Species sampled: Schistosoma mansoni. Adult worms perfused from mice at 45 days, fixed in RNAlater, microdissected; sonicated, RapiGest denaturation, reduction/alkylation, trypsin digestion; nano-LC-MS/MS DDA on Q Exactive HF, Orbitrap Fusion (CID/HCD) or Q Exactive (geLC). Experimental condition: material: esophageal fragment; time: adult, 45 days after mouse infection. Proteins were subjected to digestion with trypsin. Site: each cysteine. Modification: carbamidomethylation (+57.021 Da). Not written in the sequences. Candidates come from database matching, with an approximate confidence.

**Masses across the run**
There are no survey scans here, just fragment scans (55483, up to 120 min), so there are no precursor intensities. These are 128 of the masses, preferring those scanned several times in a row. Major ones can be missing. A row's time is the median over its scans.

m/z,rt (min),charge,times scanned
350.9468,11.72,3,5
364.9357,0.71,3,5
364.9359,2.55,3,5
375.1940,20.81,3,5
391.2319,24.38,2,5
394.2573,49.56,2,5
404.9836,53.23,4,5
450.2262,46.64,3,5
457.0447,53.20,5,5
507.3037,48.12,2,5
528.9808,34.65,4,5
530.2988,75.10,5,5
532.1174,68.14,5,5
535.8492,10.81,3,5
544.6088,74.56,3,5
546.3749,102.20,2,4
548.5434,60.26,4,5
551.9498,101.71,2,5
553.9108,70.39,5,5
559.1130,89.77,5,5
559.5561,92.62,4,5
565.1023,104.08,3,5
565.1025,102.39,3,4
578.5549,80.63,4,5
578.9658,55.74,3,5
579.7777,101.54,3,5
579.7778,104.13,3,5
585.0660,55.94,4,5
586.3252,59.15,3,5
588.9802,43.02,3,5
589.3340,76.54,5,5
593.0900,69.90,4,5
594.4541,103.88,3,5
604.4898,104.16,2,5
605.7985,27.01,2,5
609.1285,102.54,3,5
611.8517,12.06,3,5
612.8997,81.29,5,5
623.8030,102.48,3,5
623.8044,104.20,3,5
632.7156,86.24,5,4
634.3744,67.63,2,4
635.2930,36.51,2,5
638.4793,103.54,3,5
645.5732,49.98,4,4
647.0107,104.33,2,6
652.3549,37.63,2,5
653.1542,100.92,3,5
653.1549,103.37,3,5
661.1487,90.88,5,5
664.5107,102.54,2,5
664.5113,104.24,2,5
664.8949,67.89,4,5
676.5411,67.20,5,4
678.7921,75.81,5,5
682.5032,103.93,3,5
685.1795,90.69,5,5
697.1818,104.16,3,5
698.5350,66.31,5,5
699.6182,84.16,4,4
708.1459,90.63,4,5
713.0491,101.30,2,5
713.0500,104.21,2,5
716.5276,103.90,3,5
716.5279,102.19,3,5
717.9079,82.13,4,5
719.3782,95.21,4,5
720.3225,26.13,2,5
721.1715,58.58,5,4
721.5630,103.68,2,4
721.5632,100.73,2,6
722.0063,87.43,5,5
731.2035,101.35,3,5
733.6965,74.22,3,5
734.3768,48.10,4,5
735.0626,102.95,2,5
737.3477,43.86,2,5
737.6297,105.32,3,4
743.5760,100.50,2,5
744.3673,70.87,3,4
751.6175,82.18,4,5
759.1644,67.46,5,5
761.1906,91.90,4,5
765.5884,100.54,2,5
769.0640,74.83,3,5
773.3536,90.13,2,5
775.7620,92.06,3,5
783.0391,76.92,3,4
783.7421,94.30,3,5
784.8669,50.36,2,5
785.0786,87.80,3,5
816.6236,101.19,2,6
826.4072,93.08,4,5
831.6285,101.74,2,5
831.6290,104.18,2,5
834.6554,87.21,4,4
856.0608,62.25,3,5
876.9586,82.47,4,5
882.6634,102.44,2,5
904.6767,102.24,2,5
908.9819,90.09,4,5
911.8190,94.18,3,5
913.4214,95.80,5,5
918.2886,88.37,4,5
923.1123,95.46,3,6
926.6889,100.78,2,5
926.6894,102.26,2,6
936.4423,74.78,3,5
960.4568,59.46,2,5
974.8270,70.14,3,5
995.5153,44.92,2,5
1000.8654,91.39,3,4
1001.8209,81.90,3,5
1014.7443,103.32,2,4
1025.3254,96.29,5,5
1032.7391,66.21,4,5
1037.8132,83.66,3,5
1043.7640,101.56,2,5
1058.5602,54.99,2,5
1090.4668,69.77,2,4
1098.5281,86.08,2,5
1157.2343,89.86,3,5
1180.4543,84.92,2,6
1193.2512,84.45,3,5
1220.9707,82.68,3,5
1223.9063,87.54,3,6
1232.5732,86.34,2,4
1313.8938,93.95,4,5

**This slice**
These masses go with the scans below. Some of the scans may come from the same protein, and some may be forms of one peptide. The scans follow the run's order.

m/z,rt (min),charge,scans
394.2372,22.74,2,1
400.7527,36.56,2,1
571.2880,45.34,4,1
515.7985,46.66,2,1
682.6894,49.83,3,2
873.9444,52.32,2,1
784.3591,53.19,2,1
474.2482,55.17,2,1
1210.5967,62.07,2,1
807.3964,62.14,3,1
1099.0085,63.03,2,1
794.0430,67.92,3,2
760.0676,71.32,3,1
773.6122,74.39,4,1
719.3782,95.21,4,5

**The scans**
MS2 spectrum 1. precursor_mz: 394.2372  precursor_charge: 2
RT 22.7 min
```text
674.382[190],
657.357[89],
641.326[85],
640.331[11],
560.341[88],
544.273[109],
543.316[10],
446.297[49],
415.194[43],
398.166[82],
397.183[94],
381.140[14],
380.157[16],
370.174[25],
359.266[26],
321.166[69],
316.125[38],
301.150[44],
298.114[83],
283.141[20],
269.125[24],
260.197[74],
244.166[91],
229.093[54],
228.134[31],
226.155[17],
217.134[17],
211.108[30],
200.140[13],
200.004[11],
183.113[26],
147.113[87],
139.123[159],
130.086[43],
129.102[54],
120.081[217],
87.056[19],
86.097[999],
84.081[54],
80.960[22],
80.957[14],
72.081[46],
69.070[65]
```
Likeliest peptide: INNSVIK
Match confidence: 0.99
Not ruled out: -
Protein: Dynein light chain (A0A5K4F6V1)
Fragment annotation:
mz,ion
72.08,Imm-V
84.08,Imm-K-NH3
86.10,Imm-L/I
87.06,Imm-N
129.10,y_1-H2O
130.09,y_1-NH3
147.11,y_1
200.14,a_2
211.11,b_2-NH3
228.13,b_2
229.09,internal NN
260.20,y_2
283.14,internal NSV-H2O
298.11,internal NNS-H2O
301.15,internal NSV
316.13,internal NNS
359.27,y_3
415.19,internal NNSV
446.30,y_4
543.32,y_5-NH3
560.34,y_5
657.36,y_6-NH3
674.38,y_6

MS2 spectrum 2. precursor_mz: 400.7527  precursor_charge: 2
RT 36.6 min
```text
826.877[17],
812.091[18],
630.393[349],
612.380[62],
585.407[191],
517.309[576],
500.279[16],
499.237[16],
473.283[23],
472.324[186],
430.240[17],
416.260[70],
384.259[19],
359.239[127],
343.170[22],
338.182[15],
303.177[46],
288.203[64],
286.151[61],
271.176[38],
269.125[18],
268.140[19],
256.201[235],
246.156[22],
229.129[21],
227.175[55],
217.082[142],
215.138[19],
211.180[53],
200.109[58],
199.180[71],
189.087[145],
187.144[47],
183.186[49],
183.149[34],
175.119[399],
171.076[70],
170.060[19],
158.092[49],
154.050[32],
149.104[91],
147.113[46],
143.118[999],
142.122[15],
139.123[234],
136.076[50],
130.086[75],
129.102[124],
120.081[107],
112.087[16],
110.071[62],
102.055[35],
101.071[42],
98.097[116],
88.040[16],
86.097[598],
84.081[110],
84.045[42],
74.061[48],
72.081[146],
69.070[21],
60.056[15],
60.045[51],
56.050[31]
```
Likeliest peptide: LGLTQLR
Match confidence: 0.98
Not ruled out: -
Protein: phenylalanine--tRNA ligase (A0A5K4F604)
Fragment annotation:
mz,ion
74.06,Imm-T
84.05,Imm-Q-NH3
86.10,Imm-L/I
101.07,Imm-Q
112.09,Imm-R-NH3
143.12,a_2
158.09,y_1-NH3
175.12,y_1
187.14,internal LT-CO
215.14,internal LT
256.20,a_3
271.18,y_2-NH3
288.20,y_2
416.26,y_3
500.28,y_4-NH3
517.31,y_4
612.38,y_5-H2O
630.39,y_5

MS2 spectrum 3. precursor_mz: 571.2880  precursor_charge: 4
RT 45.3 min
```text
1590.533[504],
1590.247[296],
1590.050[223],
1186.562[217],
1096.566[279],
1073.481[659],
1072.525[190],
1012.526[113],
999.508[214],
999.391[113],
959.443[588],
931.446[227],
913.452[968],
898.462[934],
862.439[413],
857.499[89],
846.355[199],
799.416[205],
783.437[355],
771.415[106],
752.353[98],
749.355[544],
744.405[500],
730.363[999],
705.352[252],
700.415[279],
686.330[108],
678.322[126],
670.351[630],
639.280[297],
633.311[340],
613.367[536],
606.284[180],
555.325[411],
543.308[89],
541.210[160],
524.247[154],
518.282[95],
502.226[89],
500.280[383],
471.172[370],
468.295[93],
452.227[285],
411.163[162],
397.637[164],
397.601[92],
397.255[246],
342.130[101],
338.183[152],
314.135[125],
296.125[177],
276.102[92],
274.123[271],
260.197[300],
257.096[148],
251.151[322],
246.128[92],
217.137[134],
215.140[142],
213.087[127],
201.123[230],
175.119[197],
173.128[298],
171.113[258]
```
Likeliest peptide: ICGPDRPYINPTDLDSAHLK
Match confidence: 0.99
Not ruled out: -
Protein: Putative atlastin (G4VPP5)
Fragment annotation:
mz,ion
246.13,a_2
260.20,y_2
274.12,b_2
296.13,internal PTD-H2O
314.14,internal PTD
397.26,y_3
411.16,internal DSAH
468.30,y_4
555.33,y_5
633.31,b_11-H2O²⁺
670.35,y_6
783.44,y_7
898.46,y_8
931.45,a_8
959.44,b_8
999.51,y_9
1072.53,b_9
1096.57,y_10
1186.56,b_10

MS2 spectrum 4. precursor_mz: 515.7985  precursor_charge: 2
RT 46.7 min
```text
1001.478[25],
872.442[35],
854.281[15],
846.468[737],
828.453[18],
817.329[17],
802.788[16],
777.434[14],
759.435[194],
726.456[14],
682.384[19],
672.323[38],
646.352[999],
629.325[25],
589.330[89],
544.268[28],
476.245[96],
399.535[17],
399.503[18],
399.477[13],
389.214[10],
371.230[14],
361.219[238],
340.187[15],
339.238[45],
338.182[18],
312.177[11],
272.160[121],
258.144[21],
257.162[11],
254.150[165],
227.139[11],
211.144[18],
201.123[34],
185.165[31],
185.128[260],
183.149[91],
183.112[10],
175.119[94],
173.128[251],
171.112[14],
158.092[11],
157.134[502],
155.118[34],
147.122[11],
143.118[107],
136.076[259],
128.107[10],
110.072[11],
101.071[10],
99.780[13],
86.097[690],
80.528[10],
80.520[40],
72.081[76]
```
Likeliest peptide: ALSIGIDSVR
Match confidence: 0.99
Not ruled out: -
Protein: Dynein light chain (A0A5K4F6V1)
Fragment annotation:
mz,ion
72.08,Imm-V
86.10,Imm-L/I
157.13,a_2
158.09,y_1-NH3
173.13,internal LS-CO
175.12,y_1
183.11,internal LS-H2O
185.13,b_2
201.12,internal LS
254.15,b_3-H2O
257.16,y_2-NH3
258.14,internal SIG
272.16,b_3
361.22,y_3
371.23,internal LSIG
476.25,y_4
589.33,y_5
629.33,y_6-NH3
646.35,y_6
759.44,y_7
828.45,y_8-H2O
846.47,y_8
Looks chimeric with: GLYPLETVQTMHR (3+), giving b_2 171.11, y_2 312.18, y_4 544.27, y_5 672.32, y_7 872.44, y_8 1001.48

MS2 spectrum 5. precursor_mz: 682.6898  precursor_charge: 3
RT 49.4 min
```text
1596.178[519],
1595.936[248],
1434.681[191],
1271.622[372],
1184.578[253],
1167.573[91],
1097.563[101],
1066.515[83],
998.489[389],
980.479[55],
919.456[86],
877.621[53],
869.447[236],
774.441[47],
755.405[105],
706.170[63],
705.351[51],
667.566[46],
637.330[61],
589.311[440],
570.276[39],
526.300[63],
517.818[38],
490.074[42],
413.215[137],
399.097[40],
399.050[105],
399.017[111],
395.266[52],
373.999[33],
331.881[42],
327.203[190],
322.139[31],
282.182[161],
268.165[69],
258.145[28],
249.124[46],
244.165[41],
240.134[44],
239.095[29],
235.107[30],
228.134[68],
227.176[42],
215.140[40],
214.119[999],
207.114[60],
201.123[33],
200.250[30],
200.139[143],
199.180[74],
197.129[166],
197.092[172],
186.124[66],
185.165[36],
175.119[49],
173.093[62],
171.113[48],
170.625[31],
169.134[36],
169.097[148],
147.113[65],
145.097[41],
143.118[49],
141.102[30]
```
Likeliest peptide: VNIITAYSSVENTQLHEK
Match confidence: 0.99
Not ruled out: -
Protein: Uroporphyrinogen-III synthase (A0A3Q0KIB1)
Fragment annotation:
mz,ion
145.10,internal TA-CO
147.11,y_1
173.09,internal TA
186.12,a_2
197.09,b_2-NH3
197.13,internal IT-H2O
199.18,internal II-CO
200.14,internal NI-CO
207.11,y_3²⁺
214.12,b_2
215.14,internal IT
227.18,internal II
228.13,internal NI
235.11,internal AY
258.15,y_2-H2O
322.14,internal AYS
327.20,b_3
413.22,y_3
526.30,y_4
637.33,y_5-NH3
755.41,y_6
869.45,y_7
980.48,y_8-H2O
998.49,y_8
1097.56,y_9
1167.57,y_10-NH3
1184.58,y_10
1271.62,y_11
1434.68,y_12

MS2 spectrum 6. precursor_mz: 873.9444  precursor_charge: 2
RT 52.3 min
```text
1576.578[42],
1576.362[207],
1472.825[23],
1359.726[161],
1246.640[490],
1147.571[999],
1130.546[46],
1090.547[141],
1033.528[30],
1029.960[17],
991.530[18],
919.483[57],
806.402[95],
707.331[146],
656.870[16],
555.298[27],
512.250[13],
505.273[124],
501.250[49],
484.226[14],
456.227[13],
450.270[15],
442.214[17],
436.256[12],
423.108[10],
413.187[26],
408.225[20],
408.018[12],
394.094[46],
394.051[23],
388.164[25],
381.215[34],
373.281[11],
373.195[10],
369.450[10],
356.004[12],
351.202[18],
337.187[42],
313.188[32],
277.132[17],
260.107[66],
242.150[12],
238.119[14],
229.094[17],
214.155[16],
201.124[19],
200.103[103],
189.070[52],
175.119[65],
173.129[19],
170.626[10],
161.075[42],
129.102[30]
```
Likeliest peptide: GMAQLVGGNLVSDQTTR
Match confidence: 0.99
Not ruled out: -
Protein: Putative atlastin (G4VPP5)
Fragment annotation:
mz,ion
161.08,a_2
175.12,y_1
189.07,b_2
200.10,internal AQ
214.16,internal QL-CO
229.09,internal GGN
242.15,internal QL
260.11,b_3
313.19,internal AQL
388.16,b_4
484.23,b_5-NH3
501.25,b_5
505.27,y_4
707.33,y_6
806.40,y_7
919.48,y_8
1033.53,y_9
1090.55,y_10
1130.55,y_11-NH3
1147.57,y_11
1246.64,y_12
1359.73,y_13

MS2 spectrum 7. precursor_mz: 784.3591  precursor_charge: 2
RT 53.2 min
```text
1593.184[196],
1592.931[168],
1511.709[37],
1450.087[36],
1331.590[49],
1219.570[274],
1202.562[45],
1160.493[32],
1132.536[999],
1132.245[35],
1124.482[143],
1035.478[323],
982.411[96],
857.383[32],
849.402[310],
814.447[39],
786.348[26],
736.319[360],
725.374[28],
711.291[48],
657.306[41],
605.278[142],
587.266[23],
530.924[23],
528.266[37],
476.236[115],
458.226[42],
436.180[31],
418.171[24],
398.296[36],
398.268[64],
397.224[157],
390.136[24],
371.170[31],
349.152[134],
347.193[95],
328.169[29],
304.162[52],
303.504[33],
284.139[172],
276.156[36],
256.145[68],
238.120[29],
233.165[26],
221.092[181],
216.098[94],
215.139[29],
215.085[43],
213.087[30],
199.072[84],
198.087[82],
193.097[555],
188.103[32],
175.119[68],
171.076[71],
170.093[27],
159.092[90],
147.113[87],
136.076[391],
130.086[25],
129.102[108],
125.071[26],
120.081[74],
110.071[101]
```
Likeliest peptide: GYQSPWLMEEAEK
Match confidence: 0.99
Not ruled out: -
Protein: phenylalanine--tRNA ligase (A0A5K4F604)
Fragment annotation:
mz,ion
129.10,y_1-H2O
130.09,y_1-NH3
136.08,Imm-Y
147.11,y_1
159.09,Imm-W
188.10,internal QS-CO
193.10,a_2
198.09,internal QS-H2O
216.10,internal QS
221.09,b_2
256.15,internal PW-CO
276.16,y_2
284.14,internal PW
347.19,y_3
349.15,b_3
371.17,internal SPW
390.14,internal MEE
397.22,internal PWL
418.17,b_4-H2O
436.18,b_4
458.23,y_4-H2O
476.24,y_4
528.27,internal PWLM
587.27,y_5-H2O
605.28,y_5
657.31,internal PWLME
736.32,y_6
786.35,internal PWLMEE
849.40,y_7
1035.48,y_8
1132.54,y_9
1219.57,y_10

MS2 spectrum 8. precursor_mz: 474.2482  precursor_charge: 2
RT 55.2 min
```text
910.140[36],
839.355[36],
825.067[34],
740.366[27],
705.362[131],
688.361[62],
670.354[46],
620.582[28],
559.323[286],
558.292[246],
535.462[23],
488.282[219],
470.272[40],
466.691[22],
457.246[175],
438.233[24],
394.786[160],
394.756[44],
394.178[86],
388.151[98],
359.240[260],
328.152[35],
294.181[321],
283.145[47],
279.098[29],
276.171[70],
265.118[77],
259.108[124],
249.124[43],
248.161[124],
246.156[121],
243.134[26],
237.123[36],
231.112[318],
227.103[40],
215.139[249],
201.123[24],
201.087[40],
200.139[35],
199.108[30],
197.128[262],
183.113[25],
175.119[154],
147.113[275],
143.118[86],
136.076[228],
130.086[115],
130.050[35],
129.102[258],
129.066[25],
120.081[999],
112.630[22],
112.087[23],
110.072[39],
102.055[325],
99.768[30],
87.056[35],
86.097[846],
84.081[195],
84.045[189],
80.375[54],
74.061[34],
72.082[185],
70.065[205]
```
Likeliest peptide: ELFTYFK
Match confidence: 0.99
Not ruled out: -
Protein: Putative atlastin (G4VPP5)
Fragment annotation:
mz,ion
74.06,Imm-T
84.05,Imm-E-H2O
84.08,Imm-K-NH3
86.10,Imm-L/I
102.06,a_1
120.08,Imm-F
129.10,y_1-H2O
130.09,y_1-NH3
136.08,Imm-Y
147.11,y_1
215.14,a_2
231.11,internal FT-H2O
237.12,internal TY-CO
243.13,b_2
249.12,internal FT
265.12,internal TY
276.17,y_2-H2O
294.18,y_2
457.25,y_3
558.29,y_4
705.36,y_5

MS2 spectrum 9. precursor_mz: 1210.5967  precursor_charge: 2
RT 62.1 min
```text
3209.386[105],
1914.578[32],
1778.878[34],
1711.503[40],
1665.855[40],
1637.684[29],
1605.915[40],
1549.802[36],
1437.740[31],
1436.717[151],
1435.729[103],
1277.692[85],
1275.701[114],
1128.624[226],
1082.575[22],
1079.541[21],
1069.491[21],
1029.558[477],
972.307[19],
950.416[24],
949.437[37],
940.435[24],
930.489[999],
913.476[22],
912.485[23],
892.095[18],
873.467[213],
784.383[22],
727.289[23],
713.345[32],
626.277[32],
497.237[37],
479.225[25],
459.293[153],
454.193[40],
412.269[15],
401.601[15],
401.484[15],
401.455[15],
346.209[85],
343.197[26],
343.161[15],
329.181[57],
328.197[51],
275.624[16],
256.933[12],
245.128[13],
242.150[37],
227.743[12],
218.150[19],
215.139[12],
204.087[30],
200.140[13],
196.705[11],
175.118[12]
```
Likeliest peptide: AGLTGNENDLCFVVGPSTELQAK
Match confidence: 0.99
Not ruled out: -
Protein: Uroporphyrinogen-III synthase (A0A3Q0KIB1)
Fragment annotation:
mz,ion
200.14,y_2-H2O
215.14,internal LT
218.15,y_2
242.15,b_3
328.20,y_3-H2O
329.18,y_3-NH3
343.16,internal NDL
343.20,b_4
346.21,y_3
459.29,y_4
497.24,b_6-NH3
626.28,b_7-NH3
873.47,y_8
912.49,y_9-H2O
930.49,y_9
1029.56,y_10
1128.62,y_11
1275.70,y_12
1435.73,y_13

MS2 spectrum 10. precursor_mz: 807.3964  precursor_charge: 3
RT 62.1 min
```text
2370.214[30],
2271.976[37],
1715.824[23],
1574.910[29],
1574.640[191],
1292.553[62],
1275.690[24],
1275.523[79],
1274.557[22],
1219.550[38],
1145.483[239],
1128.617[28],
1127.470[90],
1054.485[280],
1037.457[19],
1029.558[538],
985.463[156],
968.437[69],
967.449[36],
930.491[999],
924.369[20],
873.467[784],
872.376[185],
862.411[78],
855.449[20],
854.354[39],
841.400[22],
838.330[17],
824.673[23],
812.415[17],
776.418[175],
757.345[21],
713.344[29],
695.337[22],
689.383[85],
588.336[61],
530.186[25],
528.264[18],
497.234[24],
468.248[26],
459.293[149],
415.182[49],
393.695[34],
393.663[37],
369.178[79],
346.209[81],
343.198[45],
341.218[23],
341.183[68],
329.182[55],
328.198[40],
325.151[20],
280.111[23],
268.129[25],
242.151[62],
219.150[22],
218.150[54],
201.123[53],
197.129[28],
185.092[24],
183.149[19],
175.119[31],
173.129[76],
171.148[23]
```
The same neutral mass as scan 9, at another charge and at about the same time. Shared peaks include that scan's y_2, y_3, y_4, y_8, y_9, y_10, y_11 and y_12.
Likeliest peptide: AGLTGNENDLCFVVGPSTELQAK
Match confidence: 0.99
Not ruled out: -
Protein: Uroporphyrinogen-III synthase (A0A3Q0KIB1)
Fragment annotation:
mz,ion
185.09,internal PS
201.12,y_2-NH3
218.15,y_2
242.15,b_3
328.20,y_3-H2O
329.18,y_3-NH3
341.18,internal VGPS
343.20,b_4
346.21,y_3
415.18,internal PSTE
459.29,y_4
497.23,b_6-NH3
528.26,internal PSTEL
588.34,y_5
689.38,y_6
757.35,b_8
776.42,y_7
855.45,y_8-H2O
872.38,b_9
873.47,y_8
930.49,y_9
967.45,b_10-H2O
968.44,b_10-NH3
985.46,b_10
1029.56,y_10
1127.47,b_11-H2O
1128.62,y_11
1145.48,b_11
1274.56,b_12-H2O
1275.52,b_12-NH3
1275.69,y_12
1292.55,b_12

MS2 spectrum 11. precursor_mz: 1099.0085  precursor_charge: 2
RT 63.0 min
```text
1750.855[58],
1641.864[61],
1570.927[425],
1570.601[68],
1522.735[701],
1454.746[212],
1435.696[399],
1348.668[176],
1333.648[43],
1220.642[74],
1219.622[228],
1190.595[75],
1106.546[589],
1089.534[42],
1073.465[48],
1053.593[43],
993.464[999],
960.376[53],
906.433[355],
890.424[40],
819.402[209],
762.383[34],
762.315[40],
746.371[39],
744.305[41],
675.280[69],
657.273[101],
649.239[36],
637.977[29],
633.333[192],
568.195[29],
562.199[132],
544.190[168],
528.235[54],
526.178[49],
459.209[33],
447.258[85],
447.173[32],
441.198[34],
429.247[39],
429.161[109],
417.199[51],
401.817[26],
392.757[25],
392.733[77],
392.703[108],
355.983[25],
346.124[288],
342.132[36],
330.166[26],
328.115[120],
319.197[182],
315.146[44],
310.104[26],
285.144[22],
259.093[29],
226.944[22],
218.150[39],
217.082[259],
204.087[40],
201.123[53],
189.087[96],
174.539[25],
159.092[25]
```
Likeliest peptide: SEETDLSSELLSSGEWQTAK
Match confidence: 0.99
Not ruled out: -
Protein: phenylalanine--tRNA ligase (A0A5K4F604)
Fragment annotation:
mz,ion
159.09,Imm-W
189.09,a_2
201.12,y_2-NH3
217.08,b_2
218.15,y_2
259.09,internal EE
315.15,internal WQ
319.20,y_3
328.12,b_3-H2O
330.17,internal TDL
346.12,b_3
417.20,internal TDLS
429.16,b_4-H2O
429.25,y_4-H2O
447.17,b_4
447.26,y_4
459.21,internal ETDL
544.19,b_5-H2O
562.20,b_5
633.33,y_5
657.27,b_6-H2O
675.28,b_6
744.31,b_7-H2O
762.32,b_7
762.38,y_6
819.40,y_7
906.43,y_8
960.38,b_9-H2O
993.46,y_9
1073.47,b_10-H2O
1089.53,y_10-NH3
1106.55,y_10
1219.62,y_11
1348.67,y_12
1435.70,y_13
1522.74,y_14
1750.86,y_16

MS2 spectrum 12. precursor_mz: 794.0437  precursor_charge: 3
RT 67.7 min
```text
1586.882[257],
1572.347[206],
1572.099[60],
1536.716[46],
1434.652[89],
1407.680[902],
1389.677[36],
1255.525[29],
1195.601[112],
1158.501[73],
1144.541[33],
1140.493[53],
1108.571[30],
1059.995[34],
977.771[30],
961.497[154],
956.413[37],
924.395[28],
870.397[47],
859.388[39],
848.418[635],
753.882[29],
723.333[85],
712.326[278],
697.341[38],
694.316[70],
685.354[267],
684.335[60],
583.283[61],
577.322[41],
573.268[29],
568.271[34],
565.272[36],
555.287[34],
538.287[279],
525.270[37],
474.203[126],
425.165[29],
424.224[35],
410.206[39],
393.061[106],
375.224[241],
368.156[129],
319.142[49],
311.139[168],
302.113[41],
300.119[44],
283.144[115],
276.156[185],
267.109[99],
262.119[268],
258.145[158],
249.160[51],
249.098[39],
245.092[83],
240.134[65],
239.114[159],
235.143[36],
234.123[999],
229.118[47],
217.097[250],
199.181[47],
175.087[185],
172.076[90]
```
Likeliest peptide: NFGSSITHEPDSFIYFYVEK
Match confidence: 0.99
Not ruled out: -
Protein: Dynein light chain (A0A5K4F6V1)
Fragment annotation:
mz,ion
229.12,internal VE
234.12,a_2
239.11,internal TH
245.09,b_2-NH3
249.10,internal HE-H2O
258.15,y_2-H2O
262.12,b_2
267.11,internal HE
276.16,y_2
283.14,internal YF-CO
300.12,internal PDS
302.11,b_3-NH3
311.14,internal YF
319.14,b_3
368.16,internal THE
375.22,y_3
410.21,internal FYV
424.22,internal FIY
474.20,internal YFY
538.29,y_4
573.27,internal YFYV
685.35,y_5
723.33,internal PDSFIY
848.42,y_6
956.41,b_9-NH3
961.50,y_7
1060.00,y_18²⁺
1108.57,y_8
1195.60,y_9
1255.53,b_12-NH3
1389.68,y_11-H2O
1407.68,y_11
1536.72,y_12

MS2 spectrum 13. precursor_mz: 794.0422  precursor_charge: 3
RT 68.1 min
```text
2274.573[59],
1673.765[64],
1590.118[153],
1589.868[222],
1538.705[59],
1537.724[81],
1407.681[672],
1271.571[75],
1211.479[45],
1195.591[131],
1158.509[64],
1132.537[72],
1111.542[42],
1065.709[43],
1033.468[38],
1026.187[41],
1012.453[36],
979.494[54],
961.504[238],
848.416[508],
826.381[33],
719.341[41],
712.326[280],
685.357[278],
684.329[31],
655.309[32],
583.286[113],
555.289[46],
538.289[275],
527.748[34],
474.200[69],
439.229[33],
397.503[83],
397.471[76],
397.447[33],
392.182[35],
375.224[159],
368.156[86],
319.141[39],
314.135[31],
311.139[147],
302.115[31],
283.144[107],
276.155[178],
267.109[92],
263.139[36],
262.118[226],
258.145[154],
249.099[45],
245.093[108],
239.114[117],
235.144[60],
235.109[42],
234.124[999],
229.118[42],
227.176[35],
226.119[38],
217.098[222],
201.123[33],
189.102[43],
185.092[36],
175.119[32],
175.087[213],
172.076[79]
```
Same precursor as scan 12 and at about the same time. Recurring here: that scan's y_2, y_3, y_4, y_5, y_6, y_7, y_9 and y_11.
Likeliest peptide: NFGSSITHEPDSFIYFYVEK
Match confidence: 0.99
Not ruled out: -
Protein: Dynein light chain (A0A5K4F6V1)
Fragment annotation:
mz,ion
201.12,internal SI
217.10,internal SF-H2O
229.12,internal VE
234.12,a_2
235.11,internal SF
235.14,internal YV-CO
239.11,internal TH
245.09,b_2-NH3
249.10,internal HE-H2O
258.15,y_2-H2O
262.12,b_2
263.14,internal YV
267.11,internal HE
276.16,y_2
283.14,internal YF-CO
302.12,b_3-NH3
311.14,internal YF
319.14,b_3
368.16,internal THE
375.22,y_3
392.18,internal YVE
439.23,internal SITH
474.20,internal YFY
538.29,y_4
685.36,y_5
826.38,b_8-H2O
848.42,y_6
961.50,y_7
1195.59,y_9
1407.68,y_11

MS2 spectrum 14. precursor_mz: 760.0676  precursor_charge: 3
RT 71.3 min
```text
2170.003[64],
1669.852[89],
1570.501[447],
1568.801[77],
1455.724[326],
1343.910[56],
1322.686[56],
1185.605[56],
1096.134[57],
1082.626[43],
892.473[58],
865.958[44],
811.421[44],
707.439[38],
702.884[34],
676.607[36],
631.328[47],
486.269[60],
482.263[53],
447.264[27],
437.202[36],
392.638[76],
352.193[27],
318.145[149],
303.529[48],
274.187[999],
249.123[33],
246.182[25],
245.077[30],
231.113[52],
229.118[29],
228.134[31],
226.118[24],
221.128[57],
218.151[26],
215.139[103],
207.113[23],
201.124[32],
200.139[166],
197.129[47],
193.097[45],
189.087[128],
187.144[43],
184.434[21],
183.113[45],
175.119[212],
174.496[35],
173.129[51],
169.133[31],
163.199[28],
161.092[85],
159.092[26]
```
Likeliest peptide: TSFTLDEESLSSILLRPDVR
Match confidence: 0.90
Not ruled out: -
Protein: Putative atlastin (G4VPP5)
Fragment annotation:
mz,ion
161.09,a_2
175.12,y_1
189.09,b_2
274.19,y_2
318.15,b_3-H2O
437.20,b_4
486.27,y_4

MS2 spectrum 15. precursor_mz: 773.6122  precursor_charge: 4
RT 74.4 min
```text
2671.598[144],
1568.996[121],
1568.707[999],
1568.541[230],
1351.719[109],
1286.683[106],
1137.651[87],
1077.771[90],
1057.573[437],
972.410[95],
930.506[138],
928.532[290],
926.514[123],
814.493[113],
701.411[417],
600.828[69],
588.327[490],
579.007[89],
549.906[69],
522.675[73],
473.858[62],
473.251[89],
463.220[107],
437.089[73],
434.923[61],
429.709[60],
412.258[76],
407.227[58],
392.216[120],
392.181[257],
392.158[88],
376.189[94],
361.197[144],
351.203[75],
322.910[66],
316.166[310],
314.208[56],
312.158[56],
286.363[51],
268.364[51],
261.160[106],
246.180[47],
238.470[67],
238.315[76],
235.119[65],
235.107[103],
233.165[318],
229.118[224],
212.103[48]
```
Likeliest peptide: unassigned

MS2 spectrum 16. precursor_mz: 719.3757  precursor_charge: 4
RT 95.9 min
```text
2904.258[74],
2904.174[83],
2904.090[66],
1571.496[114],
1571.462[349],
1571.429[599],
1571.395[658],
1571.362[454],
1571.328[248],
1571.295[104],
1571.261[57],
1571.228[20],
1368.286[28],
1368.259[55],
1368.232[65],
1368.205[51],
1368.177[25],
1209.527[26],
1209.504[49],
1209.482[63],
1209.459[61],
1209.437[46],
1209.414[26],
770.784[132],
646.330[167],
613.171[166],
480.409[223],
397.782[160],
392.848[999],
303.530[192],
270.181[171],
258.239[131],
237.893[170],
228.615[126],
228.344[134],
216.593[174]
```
Likeliest peptide: no confident match

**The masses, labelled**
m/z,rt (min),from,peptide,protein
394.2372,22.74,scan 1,INNSVIK,Dynein light chain (A0A5K4F6V1)
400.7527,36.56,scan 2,LGLTQLR,phenylalanine--tRNA ligase (A0A5K4F604)
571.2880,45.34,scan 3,ICGPDRPYINPTDLDSAHLK,Putative atlastin (G4VPP5)
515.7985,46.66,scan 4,ALSIGIDSVR,Dynein light chain (A0A5K4F6V1)
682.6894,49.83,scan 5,VNIITAYSSVENTQLHEK,Uroporphyrinogen-III synthase (A0A3Q0KIB1)
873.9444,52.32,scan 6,GMAQLVGGNLVSDQTTR,Putative atlastin (G4VPP5)
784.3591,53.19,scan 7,GYQSPWLMEEAEK,phenylalanine--tRNA ligase (A0A5K4F604)
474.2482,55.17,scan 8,ELFTYFK,Putative atlastin (G4VPP5)
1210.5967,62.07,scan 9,AGLTGNENDLCFVVGPSTELQAK,Uroporphyrinogen-III synthase (A0A3Q0KIB1)
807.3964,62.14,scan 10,AGLTGNENDLCFVVGPSTELQAK,Uroporphyrinogen-III synthase (A0A3Q0KIB1)
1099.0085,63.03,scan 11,SEETDLSSELLSSGEWQTAK,phenylalanine--tRNA ligase (A0A5K4F604)
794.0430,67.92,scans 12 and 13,NFGSSITHEPDSFIYFYVEK,Dynein light chain (A0A5K4F6V1)
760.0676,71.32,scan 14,TSFTLDEESLSSILLRPDVR,Putative atlastin (G4VPP5)
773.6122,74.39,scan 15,not assigned,-
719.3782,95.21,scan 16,not assigned,-

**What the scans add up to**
- Scans 1, 4, 12 and 13: 3 peptides of Dynein light chain (A0A5K4F6V1). These scans cover residues 6-12, 24-33 and 64-83 of its 92 residues.
- Scans 2, 7 and 11: 3 peptides of phenylalanine--tRNA ligase (A0A5K4F604). These scans cover residues 183-202, 308-320 and 397-403 of its 497 residues.
- Scans 3, 6, 8 and 14: 4 peptides of Putative atlastin (G4VPP5). These scans cover residues 21-40, 302-308, 352-371 and 508-524 of its 525 residues.
- Scans 5, 9 and 10: 2 peptides of Uroporphyrinogen-III synthase (A0A3Q0KIB1). These scans cover residues 74-96 and 152-169 of its 250 residues.